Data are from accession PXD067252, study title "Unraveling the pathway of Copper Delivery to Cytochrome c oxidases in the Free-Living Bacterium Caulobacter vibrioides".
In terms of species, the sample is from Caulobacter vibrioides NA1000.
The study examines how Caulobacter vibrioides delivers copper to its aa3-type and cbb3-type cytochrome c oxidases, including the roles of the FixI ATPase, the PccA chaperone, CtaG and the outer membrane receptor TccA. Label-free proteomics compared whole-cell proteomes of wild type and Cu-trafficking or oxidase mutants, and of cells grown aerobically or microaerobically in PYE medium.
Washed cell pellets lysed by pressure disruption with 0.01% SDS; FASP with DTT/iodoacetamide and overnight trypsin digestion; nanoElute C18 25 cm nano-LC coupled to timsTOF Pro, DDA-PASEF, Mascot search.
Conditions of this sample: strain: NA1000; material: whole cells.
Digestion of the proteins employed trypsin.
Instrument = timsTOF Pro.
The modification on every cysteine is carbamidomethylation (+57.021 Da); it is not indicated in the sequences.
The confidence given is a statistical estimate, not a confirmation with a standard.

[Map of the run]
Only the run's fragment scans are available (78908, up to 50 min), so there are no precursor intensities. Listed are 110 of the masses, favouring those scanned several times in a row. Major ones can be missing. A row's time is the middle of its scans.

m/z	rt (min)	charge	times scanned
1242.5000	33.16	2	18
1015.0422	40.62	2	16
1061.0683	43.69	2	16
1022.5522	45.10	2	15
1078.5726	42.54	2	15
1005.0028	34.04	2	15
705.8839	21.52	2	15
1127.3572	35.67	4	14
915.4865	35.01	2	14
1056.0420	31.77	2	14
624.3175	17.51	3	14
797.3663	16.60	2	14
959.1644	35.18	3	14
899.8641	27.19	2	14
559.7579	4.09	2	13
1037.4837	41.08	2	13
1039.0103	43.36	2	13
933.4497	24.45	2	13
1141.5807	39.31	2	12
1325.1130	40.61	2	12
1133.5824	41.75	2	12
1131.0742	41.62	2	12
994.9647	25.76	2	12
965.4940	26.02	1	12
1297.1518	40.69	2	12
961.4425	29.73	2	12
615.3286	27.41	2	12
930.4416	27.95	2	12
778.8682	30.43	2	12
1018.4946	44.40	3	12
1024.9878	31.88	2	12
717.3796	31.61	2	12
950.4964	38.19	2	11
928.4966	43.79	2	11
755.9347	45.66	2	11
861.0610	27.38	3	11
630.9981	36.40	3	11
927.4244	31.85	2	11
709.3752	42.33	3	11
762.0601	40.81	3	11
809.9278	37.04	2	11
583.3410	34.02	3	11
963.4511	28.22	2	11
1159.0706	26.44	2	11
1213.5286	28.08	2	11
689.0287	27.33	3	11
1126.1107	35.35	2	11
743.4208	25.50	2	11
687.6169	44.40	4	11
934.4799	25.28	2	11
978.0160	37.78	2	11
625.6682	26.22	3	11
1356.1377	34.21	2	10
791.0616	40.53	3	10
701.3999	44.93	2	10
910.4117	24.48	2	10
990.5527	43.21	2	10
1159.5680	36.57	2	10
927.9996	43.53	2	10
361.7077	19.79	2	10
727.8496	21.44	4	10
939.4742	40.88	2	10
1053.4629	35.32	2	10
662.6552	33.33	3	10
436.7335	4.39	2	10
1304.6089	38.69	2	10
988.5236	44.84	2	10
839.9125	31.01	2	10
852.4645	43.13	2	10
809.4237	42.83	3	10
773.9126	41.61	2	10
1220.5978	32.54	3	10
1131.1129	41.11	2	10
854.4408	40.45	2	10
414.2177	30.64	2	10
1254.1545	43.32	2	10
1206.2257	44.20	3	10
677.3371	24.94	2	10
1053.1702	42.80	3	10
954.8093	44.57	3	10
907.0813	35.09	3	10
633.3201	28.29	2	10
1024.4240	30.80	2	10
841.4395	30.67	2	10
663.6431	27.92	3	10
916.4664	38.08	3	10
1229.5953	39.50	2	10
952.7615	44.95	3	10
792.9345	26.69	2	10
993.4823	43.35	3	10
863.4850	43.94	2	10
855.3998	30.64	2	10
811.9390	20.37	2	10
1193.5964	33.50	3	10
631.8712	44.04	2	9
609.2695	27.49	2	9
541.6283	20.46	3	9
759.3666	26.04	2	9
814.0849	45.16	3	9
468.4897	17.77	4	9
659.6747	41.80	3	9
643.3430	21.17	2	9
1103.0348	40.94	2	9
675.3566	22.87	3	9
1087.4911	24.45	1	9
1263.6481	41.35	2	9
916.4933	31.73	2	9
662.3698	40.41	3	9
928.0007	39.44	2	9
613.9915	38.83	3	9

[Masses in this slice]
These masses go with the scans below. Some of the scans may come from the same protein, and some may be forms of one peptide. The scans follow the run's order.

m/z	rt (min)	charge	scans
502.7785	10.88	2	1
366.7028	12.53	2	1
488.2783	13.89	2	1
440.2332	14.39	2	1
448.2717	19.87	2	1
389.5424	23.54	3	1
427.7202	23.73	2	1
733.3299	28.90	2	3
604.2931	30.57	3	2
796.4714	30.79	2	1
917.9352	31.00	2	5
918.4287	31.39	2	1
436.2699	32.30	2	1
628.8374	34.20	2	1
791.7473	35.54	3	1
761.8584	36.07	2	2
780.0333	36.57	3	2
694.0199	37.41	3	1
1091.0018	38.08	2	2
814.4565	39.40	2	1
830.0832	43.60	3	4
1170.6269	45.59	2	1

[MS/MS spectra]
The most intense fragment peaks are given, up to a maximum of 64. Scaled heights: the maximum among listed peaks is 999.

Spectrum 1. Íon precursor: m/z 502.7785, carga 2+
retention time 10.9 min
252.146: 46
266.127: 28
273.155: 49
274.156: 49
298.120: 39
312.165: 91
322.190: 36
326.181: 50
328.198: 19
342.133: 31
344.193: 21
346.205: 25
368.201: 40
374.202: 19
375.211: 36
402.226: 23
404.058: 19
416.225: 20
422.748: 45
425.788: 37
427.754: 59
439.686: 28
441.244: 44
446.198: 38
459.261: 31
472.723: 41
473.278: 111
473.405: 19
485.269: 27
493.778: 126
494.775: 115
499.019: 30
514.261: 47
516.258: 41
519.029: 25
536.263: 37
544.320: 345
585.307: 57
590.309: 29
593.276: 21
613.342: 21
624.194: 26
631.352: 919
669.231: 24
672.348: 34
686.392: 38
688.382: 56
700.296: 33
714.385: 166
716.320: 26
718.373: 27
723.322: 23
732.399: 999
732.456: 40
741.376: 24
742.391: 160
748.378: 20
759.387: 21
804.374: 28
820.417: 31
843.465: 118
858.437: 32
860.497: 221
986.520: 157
Matched peaks: y4 473.28 | y5 544.32 | y6 631.35 | y7 732.40 | y8 860.50 | y9 2+ 459.26 | b3 273.16 | b4 374.20 | y6-H2O 613.34 | y7-H2O 714.39 | y8-NH3 843.47 | b6-H2O 514.26 | a4 346.21
Sequence: SGKTSAGQLR
Estimated probability: 0.99
Source protein: Cold shock protein (cspC, D9HP82)

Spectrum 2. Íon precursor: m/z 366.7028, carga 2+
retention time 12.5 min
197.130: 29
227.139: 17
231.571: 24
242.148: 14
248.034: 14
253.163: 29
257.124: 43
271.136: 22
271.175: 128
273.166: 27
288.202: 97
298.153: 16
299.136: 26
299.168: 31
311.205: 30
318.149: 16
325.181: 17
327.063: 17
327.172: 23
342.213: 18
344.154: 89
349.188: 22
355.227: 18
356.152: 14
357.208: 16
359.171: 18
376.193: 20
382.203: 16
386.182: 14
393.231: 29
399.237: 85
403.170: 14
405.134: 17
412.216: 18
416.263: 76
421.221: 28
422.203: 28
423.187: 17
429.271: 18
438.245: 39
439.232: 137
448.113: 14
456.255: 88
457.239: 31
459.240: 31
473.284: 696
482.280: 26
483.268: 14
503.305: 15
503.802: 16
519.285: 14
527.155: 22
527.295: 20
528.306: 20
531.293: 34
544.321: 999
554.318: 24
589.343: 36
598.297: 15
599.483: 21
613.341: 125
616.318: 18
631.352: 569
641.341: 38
Against scan 1, the neutral mass is about 272.15 Da lighter. Shared peaks include that scan's y4, y5 and y6.
Matched peaks: y2 288.20 | y3 416.26 | y4 473.28 | y5 544.32 | y6 631.35 | y2-NH3 271.18 | y3-NH3 399.24 | y4-NH3 456.26 | y5-NH3 527.30 | y6-H2O 613.34 | b4-H2O 299.14 | int QL 242.15 | int AGQ 257.12
Sequence: TSAGQLR
Estimated probability: 0.99
Source protein: Cold shock protein (cspC, D9HP82)

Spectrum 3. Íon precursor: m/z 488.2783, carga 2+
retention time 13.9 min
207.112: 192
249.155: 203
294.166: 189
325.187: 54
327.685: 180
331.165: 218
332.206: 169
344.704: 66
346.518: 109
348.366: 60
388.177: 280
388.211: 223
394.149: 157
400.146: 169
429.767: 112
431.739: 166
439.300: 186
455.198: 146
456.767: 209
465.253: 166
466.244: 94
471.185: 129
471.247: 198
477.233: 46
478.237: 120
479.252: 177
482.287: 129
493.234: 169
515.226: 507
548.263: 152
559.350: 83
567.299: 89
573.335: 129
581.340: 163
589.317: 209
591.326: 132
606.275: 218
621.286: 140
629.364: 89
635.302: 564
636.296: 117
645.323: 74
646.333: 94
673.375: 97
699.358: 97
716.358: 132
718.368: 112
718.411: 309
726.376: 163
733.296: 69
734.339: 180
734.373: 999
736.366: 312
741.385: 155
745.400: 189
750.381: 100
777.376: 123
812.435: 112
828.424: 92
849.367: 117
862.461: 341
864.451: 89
Matched peaks: no ion series assigned
Sequence: no peptide assigned

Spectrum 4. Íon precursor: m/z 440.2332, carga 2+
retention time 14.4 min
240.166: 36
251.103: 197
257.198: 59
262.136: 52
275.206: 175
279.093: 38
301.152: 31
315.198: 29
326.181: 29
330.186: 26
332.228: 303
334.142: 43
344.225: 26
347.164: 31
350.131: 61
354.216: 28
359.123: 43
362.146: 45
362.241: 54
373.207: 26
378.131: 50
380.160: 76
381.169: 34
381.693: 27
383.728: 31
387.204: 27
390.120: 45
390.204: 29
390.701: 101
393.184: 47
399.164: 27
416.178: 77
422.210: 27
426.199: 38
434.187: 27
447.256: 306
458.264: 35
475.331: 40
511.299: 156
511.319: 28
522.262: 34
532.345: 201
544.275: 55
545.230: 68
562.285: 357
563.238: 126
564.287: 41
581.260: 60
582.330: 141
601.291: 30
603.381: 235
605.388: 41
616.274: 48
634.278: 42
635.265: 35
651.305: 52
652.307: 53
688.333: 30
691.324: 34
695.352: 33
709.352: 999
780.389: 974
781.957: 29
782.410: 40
Matched peaks: y2 275.21 | y3 332.23 | y4 447.26 | y5 562.29 | y6 709.35 | y7 780.39 | y7 2+ 390.70 | y2-H2O 257.20 | y3-NH3 315.20 | y5-H2O 544.28 | y7-H2O 2+ 381.69 | int DGK 301.15 | int AFD 334.14 | int FDD 378.13 | int DDGK 416.18
Sequence: VAFDDGKK
Estimated probability: 0.99
Source protein: DUF2987 domain-containing protein (CCNA_02338, A0A0H3C8T8)

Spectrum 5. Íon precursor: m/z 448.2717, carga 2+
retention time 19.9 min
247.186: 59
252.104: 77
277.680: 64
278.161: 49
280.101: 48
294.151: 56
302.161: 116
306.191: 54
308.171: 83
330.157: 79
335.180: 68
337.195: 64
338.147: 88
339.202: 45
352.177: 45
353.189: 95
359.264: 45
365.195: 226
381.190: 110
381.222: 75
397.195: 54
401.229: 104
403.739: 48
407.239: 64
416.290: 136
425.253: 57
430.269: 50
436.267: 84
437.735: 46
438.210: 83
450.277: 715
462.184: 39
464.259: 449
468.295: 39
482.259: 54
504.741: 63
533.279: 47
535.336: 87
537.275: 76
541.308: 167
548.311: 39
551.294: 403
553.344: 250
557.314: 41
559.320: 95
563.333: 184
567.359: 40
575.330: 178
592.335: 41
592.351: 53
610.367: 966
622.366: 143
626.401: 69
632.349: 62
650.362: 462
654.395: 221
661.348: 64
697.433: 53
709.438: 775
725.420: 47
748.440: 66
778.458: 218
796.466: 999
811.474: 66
Matched peaks: y3 359.26 | y4 416.29 | y5 553.34 | y6 610.37 | y7 709.44 | y8 796.47 | b6 537.28 | b7 650.36 | y8-H2O 778.46 | b7-H2O 632.35 | a7 622.37 | int HGL 308.17 | int GHGL 365.20 | int SVGH 381.19 | int HGLV 407.24
Sequence: VSVGHGLVK
Estimated probability: 0.99
Source protein: tRNA uridine(34) hydroxylase (trhO, B8H3F9)

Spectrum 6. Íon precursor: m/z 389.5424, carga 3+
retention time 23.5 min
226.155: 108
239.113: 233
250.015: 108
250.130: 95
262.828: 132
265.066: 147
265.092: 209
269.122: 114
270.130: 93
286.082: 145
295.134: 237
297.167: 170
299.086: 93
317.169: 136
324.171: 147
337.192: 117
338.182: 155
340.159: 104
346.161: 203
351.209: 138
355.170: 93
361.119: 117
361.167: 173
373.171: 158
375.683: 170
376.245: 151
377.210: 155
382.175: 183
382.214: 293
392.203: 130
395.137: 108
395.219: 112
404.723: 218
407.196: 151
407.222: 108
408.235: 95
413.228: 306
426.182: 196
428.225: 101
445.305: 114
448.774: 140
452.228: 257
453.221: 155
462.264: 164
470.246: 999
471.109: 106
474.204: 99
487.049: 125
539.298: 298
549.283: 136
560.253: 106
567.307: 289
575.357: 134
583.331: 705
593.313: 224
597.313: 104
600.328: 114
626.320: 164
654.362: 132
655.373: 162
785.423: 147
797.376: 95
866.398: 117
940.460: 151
Matched peaks: y3 413.23 | y4 470.25 | y5 583.33 | y6 654.36 | y7 785.42 | b4 382.21 | y3-H2O 395.22 | y4-H2O 452.23 | y4-NH3 453.22
Sequence: LPGNMAIGHTR
Estimated probability: 0.99
Source protein: Amidophosphoribosyltransferase (purF, A0A0H3C8U0)

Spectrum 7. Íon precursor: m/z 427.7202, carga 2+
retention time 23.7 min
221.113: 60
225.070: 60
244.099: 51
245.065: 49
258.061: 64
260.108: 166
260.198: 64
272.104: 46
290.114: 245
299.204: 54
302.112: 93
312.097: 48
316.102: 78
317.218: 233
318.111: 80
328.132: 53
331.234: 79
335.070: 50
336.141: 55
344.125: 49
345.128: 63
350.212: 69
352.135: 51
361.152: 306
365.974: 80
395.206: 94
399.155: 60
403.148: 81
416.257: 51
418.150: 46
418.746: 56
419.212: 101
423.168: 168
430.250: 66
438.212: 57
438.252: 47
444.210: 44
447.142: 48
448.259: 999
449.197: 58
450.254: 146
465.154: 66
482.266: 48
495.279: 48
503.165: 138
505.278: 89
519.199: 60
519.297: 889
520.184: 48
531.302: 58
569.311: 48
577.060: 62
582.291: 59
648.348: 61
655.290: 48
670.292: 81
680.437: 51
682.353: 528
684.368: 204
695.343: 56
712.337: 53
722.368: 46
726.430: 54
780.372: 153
Matched peaks: no ion series assigned
Sequence: unknown

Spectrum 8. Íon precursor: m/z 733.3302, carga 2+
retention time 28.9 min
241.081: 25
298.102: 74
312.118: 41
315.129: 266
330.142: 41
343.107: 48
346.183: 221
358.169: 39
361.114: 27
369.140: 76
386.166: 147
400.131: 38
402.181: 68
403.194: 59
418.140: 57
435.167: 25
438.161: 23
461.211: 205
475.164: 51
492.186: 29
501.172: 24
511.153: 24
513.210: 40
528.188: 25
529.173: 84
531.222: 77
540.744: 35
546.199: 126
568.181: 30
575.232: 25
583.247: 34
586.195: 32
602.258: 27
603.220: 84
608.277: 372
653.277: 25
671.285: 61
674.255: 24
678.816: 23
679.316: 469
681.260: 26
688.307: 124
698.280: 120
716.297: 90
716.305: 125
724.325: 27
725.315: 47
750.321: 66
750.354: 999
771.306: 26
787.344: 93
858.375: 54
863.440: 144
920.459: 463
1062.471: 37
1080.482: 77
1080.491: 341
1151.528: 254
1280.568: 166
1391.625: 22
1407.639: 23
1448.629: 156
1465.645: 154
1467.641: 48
Matched peaks: y3 346.18 | y4 461.21 | y5 608.28 | y6 679.32 | y7 750.35 | y8 863.44 | y9 920.46 | y10 1080.49 | y10 2+ 540.74 | y11 1151.53 | y12 1280.57 | b3 315.13 | b4 386.17 | b5 546.20 | b6 603.22 | b7 716.31 | b8 787.34 | b9 858.38 | y10-H2O 1062.47 | b3-NH3 298.10 | b4-NH3 369.14 | b5-H2O 528.19 | b5-NH3 529.17 | b6-NH3 586.20 | a7 688.31 | p-H2O 2+ 724.33 | p 1465.65 | int ACGI 402.18 | int EACG 418.14
Sequence: GQEACGIAAFDGNR
Estimated probability: 0.99
Source protein: Amidophosphoribosyltransferase (purF, A0A0H3C8U0)

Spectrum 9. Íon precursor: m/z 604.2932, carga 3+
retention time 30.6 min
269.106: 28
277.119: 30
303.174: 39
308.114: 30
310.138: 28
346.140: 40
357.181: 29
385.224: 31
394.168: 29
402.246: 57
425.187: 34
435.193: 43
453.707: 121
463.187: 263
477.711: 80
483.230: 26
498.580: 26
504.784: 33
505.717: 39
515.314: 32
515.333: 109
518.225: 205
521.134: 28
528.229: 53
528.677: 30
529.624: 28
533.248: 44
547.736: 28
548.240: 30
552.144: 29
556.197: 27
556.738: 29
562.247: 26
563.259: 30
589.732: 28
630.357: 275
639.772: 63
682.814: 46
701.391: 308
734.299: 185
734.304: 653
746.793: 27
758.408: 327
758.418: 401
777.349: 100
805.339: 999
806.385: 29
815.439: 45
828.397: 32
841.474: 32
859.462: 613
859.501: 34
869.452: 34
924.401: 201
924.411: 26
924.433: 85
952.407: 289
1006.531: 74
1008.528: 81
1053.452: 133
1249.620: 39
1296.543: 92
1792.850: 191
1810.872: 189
Matched peaks: y2 303.17 | y3 402.25 | y4 515.33 | y5 630.36 | y6 701.39 | y7 758.42 | y8 859.46 | y9 1006.53 | y12 1249.62 | b2 269.11 | b4 463.19 | b6 2+ 310.14 | b7 734.30 | b8 805.34 | b9 952.41 | b10 1053.45 | b13 1296.54 | y16-H2O 2+ 828.40 | b3-H2O 308.11 | b8-H2O 2+ 394.17 | b10-H2O 2+ 518.23 | b13-H2O 2+ 639.77 | a4 435.19 | a8 777.35 | a9 924.41 | p 1810.87
Sequence: HMGHVGDAFTGADLVQR
Estimated probability: 0.99
Source protein: Amidophosphoribosyltransferase (purF, A0A0H3C8U0)

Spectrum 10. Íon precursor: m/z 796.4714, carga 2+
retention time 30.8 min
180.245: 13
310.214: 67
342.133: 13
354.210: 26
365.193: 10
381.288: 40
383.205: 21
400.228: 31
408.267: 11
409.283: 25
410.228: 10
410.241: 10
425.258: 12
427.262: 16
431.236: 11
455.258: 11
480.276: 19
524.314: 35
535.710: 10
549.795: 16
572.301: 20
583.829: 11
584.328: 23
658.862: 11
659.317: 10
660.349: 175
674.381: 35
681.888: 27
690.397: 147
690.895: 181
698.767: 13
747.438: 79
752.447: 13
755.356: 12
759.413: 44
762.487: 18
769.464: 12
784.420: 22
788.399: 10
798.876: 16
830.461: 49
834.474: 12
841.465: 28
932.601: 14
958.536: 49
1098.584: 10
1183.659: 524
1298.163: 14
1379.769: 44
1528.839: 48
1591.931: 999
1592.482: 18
Matched peaks: y3 400.23 | y5 660.35 | y6 759.41 | y7 830.46 | y8 958.54 | y10 1183.66 | y12 1379.77 | y12 2+ 690.40 | b3 310.21 | b4 409.28 | b7 762.49 | b9 932.60 | y3-NH3 383.21 | y10-NH3 2+ 583.83 | y12-NH3 2+ 681.89 | b8-H2O 2+ 408.27 | a4 381.29 | p 1591.93 | y12 2+ iso1 690.90
Sequence: VLPVPQKAVPYPQR
Estimated probability: 0.99
Source protein: Beta-casein (CSN2, P02666, Bos taurus), a common contaminant

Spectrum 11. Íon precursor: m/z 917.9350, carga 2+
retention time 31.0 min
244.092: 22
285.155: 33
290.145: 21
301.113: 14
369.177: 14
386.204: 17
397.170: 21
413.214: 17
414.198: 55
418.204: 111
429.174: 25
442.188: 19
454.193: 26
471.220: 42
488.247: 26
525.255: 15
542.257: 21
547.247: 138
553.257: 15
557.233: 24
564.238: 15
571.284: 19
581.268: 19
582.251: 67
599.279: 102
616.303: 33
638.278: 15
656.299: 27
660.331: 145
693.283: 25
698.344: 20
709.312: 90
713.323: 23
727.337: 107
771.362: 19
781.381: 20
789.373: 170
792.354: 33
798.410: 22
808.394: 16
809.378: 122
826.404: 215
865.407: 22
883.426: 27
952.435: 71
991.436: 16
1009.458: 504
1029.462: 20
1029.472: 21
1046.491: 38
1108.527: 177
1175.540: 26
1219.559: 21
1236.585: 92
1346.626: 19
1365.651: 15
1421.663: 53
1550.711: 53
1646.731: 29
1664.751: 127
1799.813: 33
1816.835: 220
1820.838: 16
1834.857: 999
Matched peaks: y2 290.15 | y3 418.20 | y4 547.25 | y5 660.33 | y6 789.37 | y7 952.44 | y8 1009.46 | y9 1108.53 | y10 1236.59 | y12 1421.66 | y13 1550.71 | y14 1664.75 | b3 285.16 | b4 414.20 | b5 471.22 | b6 599.28 | b7 727.34 | b8 826.40 | b9 883.43 | b10 1046.49 | b11 1175.54 | y6-H2O 771.36 | y10-NH3 1219.56 | y11-H2O 1346.63 | y14-H2O 1646.73 | b4-NH3 397.17 | b5-NH3 454.19 | b6-H2O 581.27 | b6-NH3 582.25 | b8-H2O 808.39 | b8-NH3 809.38 | b10-NH3 1029.46 | a4 386.20 | a6 571.28 | a8 798.41 | p 1834.86 | int NE 244.09 | int NEG 301.11 | int GQQV 413.21 | int NEGQ 429.17
Sequence: GLNEGQQVGYELEQDR
Estimated probability: 0.99
Source protein: Cold shock protein (cspC, D9HP82)

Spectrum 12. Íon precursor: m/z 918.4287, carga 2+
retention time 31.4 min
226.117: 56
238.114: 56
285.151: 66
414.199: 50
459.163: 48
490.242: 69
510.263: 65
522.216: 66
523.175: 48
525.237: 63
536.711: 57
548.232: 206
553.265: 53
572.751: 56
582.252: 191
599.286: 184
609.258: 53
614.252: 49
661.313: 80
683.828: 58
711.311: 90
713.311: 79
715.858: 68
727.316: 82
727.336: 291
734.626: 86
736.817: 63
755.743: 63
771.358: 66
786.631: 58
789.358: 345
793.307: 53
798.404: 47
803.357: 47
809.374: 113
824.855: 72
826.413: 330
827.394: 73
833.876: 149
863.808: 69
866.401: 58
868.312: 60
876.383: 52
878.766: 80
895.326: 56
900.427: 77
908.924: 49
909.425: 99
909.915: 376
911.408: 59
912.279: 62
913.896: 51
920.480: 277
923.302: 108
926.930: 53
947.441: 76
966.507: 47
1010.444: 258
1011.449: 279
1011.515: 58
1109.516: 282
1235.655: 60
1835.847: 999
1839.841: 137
Relative to scan 11, the neutral mass is about 0.99 Da heavier. Shared peaks include scan 11's b3, b4, b6, b7 and b8. Shifted by that mass: scan 11's y4 to 548.23, y5 to 661.31, y8 to 1010.44, y9 to 1109.52.
Matched peaks: y4 548.23 | y5 661.31 | y8 1010.44 | y9 1109.52 | b3 285.15 | b4 414.20 | b6 599.29 | b7 727.34 | b8 826.41 | y14-NH3 2+ 824.86 | b6-NH3 582.25 | b8-NH3 809.37 | b9-NH3 866.40 | p-H2O 2+ 909.43 | p-NH3 2+ 909.92 | p 1835.85 | y8 iso1 1011.45
Sequence: GLNEGQQVGYELEQ[+0.9840]DR
Estimated probability: 0.80
Source protein: Cold shock protein (cspC, D9HP82), if the peptide is right

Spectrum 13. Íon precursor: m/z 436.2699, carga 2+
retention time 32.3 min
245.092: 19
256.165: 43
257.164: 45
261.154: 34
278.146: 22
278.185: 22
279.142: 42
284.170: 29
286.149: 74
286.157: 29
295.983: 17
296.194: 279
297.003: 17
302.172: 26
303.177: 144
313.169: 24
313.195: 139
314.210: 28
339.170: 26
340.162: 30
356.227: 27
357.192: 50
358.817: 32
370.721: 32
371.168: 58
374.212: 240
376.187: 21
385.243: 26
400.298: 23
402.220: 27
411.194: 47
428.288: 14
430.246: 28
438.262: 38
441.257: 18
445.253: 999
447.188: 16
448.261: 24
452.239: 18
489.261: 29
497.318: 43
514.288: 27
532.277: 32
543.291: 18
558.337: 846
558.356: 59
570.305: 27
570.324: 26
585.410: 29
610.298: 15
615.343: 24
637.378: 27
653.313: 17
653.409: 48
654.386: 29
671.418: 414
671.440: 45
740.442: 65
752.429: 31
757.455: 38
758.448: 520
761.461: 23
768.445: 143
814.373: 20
Matched peaks: y3 303.18 | y4 374.21 | y5 445.25 | y6 558.34 | y7 671.42 | y8 758.45 | b3 314.21 | y3-NH3 286.15 | y4-NH3 357.19 | y7-NH3 654.39 | y8-H2O 740.44 | y8-H2O 2+ 370.72 | b3-H2O 296.19 | int IAA 256.17 | int SLIA 385.24
Sequence: LSLIAAAGR
Estimated probability: 0.99
Source protein: Molybdopterin molybdenumtransferase (CCNA_03315, A0A0H3CCZ0)

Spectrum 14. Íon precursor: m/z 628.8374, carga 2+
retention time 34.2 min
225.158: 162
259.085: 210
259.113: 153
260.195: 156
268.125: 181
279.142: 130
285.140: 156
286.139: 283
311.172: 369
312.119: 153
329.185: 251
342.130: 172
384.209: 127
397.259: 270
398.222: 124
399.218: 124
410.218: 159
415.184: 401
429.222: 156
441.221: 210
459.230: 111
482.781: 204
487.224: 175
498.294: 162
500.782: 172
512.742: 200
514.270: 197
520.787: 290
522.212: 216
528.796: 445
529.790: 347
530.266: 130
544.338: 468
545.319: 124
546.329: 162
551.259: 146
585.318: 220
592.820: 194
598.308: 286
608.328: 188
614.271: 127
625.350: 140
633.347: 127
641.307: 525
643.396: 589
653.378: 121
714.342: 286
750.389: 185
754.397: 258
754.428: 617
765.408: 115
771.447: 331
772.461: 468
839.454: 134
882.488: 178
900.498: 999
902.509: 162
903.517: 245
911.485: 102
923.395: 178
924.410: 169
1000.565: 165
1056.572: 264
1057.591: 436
Matched peaks: y2 260.20 | y3 397.26 | y5 643.40 | y6 771.45 | y7 900.50 | y9 1056.57 | y9 2+ 528.80 | b6 614.27 | y6-NH3 754.43 | y7-H2O 882.49 | int EGV 286.14 | int EGVE 415.18
Sequence: AEGVEQVFHLK
Estimated probability: 0.99
Source protein: tRNA uridine(34) hydroxylase (trhO, B8H3F9)

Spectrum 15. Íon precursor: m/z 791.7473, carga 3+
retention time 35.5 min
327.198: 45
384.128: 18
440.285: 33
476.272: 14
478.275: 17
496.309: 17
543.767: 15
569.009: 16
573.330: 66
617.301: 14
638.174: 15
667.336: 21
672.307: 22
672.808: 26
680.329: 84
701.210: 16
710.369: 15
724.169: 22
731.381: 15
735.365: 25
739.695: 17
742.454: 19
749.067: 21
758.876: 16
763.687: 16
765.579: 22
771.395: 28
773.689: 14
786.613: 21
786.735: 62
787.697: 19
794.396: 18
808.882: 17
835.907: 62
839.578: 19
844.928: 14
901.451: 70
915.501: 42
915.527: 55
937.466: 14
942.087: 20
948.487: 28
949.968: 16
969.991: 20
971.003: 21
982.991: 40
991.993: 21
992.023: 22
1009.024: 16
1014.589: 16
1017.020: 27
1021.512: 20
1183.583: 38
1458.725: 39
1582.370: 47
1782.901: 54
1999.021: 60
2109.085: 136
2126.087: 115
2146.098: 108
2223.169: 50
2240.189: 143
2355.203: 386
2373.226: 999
Matched peaks: y4 476.27 | y5 573.33 | y9 915.53 | y10 1014.59 | y18 2+ 948.49 | y19 2+ 1017.02 | y20 2146.10 | y21 3+ 749.07 | b4 478.28 | b12 2+ 680.33 | b13 1458.73 | b19 1999.02 | b21 2240.19 | b16-NH3 2+ 835.91 | b17-H2O 1782.90 | b20-H2O 2109.09 | b21-NH3 2223.17 | p 2373.23
Sequence: QVLHCEALGVDHVGATLPTKID
Estimated probability: 0.90
Source protein: tRNA uridine(34) hydroxylase (trhO, B8H3F9)

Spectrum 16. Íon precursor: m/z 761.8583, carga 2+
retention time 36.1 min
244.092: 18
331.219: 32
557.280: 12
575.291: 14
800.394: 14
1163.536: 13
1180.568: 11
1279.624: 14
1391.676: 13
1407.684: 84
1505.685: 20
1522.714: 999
Matched peaks: y2 331.22 | y4 575.29 | y9 1180.57 | y10 1279.62 | y11 1407.68 | b2 244.09 | y4-H2O 557.28 | y6-NH3 800.39 | y9-NH3 1163.54 | p 1522.71
Sequence: DQVAYELEEDRR
Estimated probability: 0.90
Source protein: Cold shock protein (cspC, D9HP82)

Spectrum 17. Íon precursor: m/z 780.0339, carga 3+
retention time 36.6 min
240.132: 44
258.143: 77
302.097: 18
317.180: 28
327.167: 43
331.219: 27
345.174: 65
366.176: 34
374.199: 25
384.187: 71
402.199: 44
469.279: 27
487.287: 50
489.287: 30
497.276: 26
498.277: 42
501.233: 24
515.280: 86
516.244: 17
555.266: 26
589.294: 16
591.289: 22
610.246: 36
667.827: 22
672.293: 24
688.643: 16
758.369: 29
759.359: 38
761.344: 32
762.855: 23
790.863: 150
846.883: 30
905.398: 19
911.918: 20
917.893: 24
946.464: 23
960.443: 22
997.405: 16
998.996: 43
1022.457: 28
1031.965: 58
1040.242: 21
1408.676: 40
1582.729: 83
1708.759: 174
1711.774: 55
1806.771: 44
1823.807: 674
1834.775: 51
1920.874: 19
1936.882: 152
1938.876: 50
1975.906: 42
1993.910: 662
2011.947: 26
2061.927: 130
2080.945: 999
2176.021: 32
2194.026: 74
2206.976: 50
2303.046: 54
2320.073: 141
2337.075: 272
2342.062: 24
Matched peaks: y2 331.22 | y7 946.46 | y8 2+ 555.27 | y11 1408.68 | y13 2+ 790.86 | y15 1823.81 | y16 1936.88 | y17 1993.91 | y18 2080.95 | y19 2194.03 | b3 258.14 | b4 345.17 | b5 402.20 | b6 515.28 | b8 758.37 | y15-NH3 1806.77 | y16-NH3 2+ 960.44 | y17-H2O 1975.91 | y18-H2O 2+ 1031.97 | y19-H2O 2176.02 | b3-H2O 240.13 | b4-H2O 327.17 | b5-H2O 384.19 | b6-H2O 497.28 | a4 317.18 | a6 487.29 | int EGD 302.10
Sequence: SGLSGLNEGDQ[+0.9840]VAYELEEDRR
Estimated probability: 0.95
Source protein: Cold shock protein (cspC, D9HP82)

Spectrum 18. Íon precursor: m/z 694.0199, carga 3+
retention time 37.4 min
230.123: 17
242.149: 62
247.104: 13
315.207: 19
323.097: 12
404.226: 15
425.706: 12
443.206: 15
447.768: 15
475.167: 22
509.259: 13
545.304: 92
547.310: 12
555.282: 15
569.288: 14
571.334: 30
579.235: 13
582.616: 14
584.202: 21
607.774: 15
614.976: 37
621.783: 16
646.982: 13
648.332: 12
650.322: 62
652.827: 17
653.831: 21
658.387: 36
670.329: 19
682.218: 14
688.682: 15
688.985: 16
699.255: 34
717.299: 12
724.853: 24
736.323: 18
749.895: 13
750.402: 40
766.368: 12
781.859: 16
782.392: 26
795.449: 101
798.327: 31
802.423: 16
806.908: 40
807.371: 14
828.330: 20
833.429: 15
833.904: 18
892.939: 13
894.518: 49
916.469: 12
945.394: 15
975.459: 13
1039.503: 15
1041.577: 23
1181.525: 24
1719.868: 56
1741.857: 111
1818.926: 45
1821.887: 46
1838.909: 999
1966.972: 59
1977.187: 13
Matched peaks: y5 545.30 | y6 658.39 | y7 795.45 | y8 894.52 | y8 2+ 447.77 | y9 1041.58 | y15 2+ 806.91 | y16 1741.86 | y17 1838.91 | y18 1966.97 | b2 242.15 | y17-NH3 1821.89 | y18-NH3 2+ 975.46 | b8-H2O 807.37
Sequence: IQPEDGGQDVFVHIAAVER
Estimated probability: 0.99
Source protein: Cold shock protein (cspC, D9HP82)

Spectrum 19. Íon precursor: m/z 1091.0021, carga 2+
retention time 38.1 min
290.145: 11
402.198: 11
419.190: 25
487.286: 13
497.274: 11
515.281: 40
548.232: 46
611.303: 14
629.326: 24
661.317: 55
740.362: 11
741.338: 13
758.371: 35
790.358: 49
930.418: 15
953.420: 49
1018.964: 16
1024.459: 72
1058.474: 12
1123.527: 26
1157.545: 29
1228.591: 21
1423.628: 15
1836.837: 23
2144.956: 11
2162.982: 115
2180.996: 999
Against scan 17, the neutral mass is about 157.09 Da lighter. Shared peaks include that scan's b5, b6 and b8. Moved by the same mass: that scan's y17 to 1836.84 (y16 here).
Matched peaks: y2 290.15 | y3 419.19 | y4 548.23 | y5 661.32 | y6 790.36 | y7 953.42 | y8 1024.46 | y9 1123.53 | y12 1423.63 | y16 1836.84 | y18 2+ 1018.96 | b5 402.20 | b6 515.28 | b7 629.33 | b8 758.37 | b10 930.42 | b11 1058.47 | b12 1157.55 | b13 1228.59 | b6-H2O 497.27 | b8-H2O 740.36 | b8-NH3 741.34 | a6 487.29 | p 2181.00
Sequence: SGLSGLNEGDQVAYELEEDR
Estimated probability: 0.99
Source protein: Cold shock protein (cspC, D9HP82)

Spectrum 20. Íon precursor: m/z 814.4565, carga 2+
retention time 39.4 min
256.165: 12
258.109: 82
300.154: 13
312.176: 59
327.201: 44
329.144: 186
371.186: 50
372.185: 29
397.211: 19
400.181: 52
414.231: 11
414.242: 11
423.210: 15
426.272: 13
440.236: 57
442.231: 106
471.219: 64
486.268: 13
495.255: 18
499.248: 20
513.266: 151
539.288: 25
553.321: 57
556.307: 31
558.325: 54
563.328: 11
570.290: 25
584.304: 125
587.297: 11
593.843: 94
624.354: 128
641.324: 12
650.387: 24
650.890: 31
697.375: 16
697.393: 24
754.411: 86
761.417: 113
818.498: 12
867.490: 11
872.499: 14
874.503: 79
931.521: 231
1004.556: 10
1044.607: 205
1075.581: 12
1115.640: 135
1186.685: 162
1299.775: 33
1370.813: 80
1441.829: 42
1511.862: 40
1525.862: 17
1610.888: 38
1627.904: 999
Matched peaks: y2 312.18 | y3 440.24 | y4 553.32 | y5 624.35 | y6 761.42 | y7 874.50 | y8 931.52 | y9 1044.61 | y10 1115.64 | y10 2+ 558.33 | y11 1186.69 | y11 2+ 593.84 | y12 1299.78 | y12 2+ 650.39 | y13 1370.81 | y14 1441.83 | b3 258.11 | b4 329.14 | b5 442.23 | b6 513.27 | b7 584.30 | b8 697.39 | b9 754.41 | b10 867.49 | b11 1004.56 | b12 1075.58 | y3-NH3 423.21 | b6-H2O 495.26 | a7 556.31 | p 1627.90 | int AAI 256.17 | int AAAI 327.20 | y12 2+ iso1 650.89
Sequence: DAAAIAALGLHALQHR
Estimated probability: 0.99
Source protein: Amidophosphoribosyltransferase (purF, A0A0H3C8U0)

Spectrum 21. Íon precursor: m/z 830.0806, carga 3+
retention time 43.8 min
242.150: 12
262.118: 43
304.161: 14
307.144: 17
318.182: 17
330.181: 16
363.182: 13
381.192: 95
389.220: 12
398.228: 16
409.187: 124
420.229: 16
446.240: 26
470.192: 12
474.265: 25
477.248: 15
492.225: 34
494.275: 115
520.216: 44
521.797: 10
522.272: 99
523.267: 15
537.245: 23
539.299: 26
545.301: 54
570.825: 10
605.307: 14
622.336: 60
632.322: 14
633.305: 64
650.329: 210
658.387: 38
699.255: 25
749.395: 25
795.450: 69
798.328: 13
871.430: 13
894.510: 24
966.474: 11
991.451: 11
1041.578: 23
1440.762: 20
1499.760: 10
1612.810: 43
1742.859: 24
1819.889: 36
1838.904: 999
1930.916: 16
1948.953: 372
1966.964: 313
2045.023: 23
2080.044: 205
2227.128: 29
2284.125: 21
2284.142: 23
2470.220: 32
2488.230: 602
Relative to scan 18, this peptide measures about 408.18 Da heavier. Shared peaks include that scan's y5, y6, y7, y8, y9, y17 and y18. Moved by the same mass: that scan's b2 to 650.33 (b6 here).
Matched peaks: y2 304.16 | y4 474.27 | y5 545.30 | y6 658.39 | y7 795.45 | y7 2+ 398.23 | y8 894.51 | y9 1041.58 | y10 2+ 570.83 | y13 1440.76 | y14 2+ 749.40 | y15 1612.81 | y16 2+ 871.43 | y17 1838.90 | y18 1966.96 | y19 2080.04 | y20 2227.13 | y21 2284.14 | b3 262.12 | b4 409.19 | b5 522.27 | b6 650.33 | b9 991.45 | y7-H2O 2+ 389.22 | y18-H2O 1948.95 | b6-H2O 632.32 | b6-NH3 633.31 | a4 381.19 | a5 494.28 | a6 622.34 | p 2488.23 | int IQ 242.15 | int GFI 318.18 | int GFIQ 446.24 | int QPED 470.19
Sequence: GFGFIQPEDGGQDVFVHIAAVER
Estimated probability: 0.99
Source protein: Cold shock protein (cspC, D9HP82)

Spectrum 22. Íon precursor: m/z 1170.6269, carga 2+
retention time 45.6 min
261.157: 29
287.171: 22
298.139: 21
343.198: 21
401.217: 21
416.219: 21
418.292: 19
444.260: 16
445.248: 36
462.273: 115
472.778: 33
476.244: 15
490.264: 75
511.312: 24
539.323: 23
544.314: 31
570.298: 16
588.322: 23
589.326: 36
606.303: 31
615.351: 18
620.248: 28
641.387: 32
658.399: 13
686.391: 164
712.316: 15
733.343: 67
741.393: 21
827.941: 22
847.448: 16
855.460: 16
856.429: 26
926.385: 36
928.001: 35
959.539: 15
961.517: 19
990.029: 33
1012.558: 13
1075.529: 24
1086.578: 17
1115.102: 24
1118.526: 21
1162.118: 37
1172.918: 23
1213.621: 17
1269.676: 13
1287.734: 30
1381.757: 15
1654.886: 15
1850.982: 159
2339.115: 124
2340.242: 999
Matched peaks: y4 476.24 | y6 733.34 | y15 1654.89 | y15 2+ 827.94 | y17 1850.98 | y18 2+ 961.52 | y19 2+ 990.03 | b2 261.16 | b5 490.26 | b7 686.39 | b14 1381.76 | y11-NH3 1269.68 | b4-H2O 401.22 | a5 462.27 | p-NH3 2+ 1162.12 | p 2340.24 | int PAE 298.14
Sequence: IFTGAPVPAEADLVIIQEEATR
Estimated probability: 0.90
Source protein: Molybdopterin molybdenumtransferase (CCNA_03315, A0A0H3CCZ0)

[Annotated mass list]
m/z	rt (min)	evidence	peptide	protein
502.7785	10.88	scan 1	SGKTSAGQLR	cspC
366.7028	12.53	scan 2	TSAGQLR	cspC
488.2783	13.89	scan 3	unlabelled	-
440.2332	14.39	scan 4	VAFDDGKK	DUF2987 domain-containing protein (A0A0H3C8T8)
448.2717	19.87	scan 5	VSVGHGLVK	trhO
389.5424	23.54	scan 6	LPGNMAIGHTR	purF
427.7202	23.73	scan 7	unlabelled	-
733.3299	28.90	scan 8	GQEACGIAAFDGNR	purF
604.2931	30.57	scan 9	HMGHVGDAFTGADLVQR	purF
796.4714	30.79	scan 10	VLPVPQKAVPYPQR	CSN2 of Bos taurus, a contaminant
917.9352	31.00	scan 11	GLNEGQQVGYELEQDR	cspC
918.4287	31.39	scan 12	GLNEGQQVGYELEQ[+0.9840]DR (uncertain)	cspC, if the peptide is right
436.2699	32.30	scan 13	LSLIAAAGR	Molybdopterin molybdenumtransferase (A0A0H3CCZ0)
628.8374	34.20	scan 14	AEGVEQVFHLK	trhO
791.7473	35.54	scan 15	QVLHCEALGVDHVGATLPTKID	trhO
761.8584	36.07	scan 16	DQVAYELEEDRR	cspC
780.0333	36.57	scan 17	SGLSGLNEGDQ[+0.9840]VAYELEEDRR	cspC
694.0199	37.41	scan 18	IQPEDGGQDVFVHIAAVER	cspC
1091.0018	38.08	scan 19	SGLSGLNEGDQVAYELEEDR	cspC
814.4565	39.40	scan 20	DAAAIAALGLHALQHR	purF
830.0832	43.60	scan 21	GFGFIQPEDGGQDVFVHIAAVER	cspC
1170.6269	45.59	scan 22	IFTGAPVPAEADLVIIQEEATR	Molybdopterin molybdenumtransferase (A0A0H3CCZ0)

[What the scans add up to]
- Scans 1, 2, 11, 16, 17, 18, 19 and 21: 8 peptides of Cold shock protein (cspC, D9HP82). These scans cover residues 14-67 and 148-163 of its 176 residues. Scan 12 may belong here too.
- Scans 5, 14 and 15: 3 peptides of tRNA uridine(34) hydroxylase (trhO, B8H3F9). These scans cover residues 198-208, 236-244 and 294-315 of its 315 residues.
- Scans 6, 8, 9 and 20: 4 peptides of Amidophosphoribosyltransferase (purF, A0A0H3C8U0). These scans cover residues 38-67 and 73-100 of its 500 residues.
- Scans 13 and 22: 2 peptides of Molybdopterin molybdenumtransferase (CCNA_03315, A0A0H3CCZ0). These scans cover residues 101-122 and 164-172 of its 408 residues.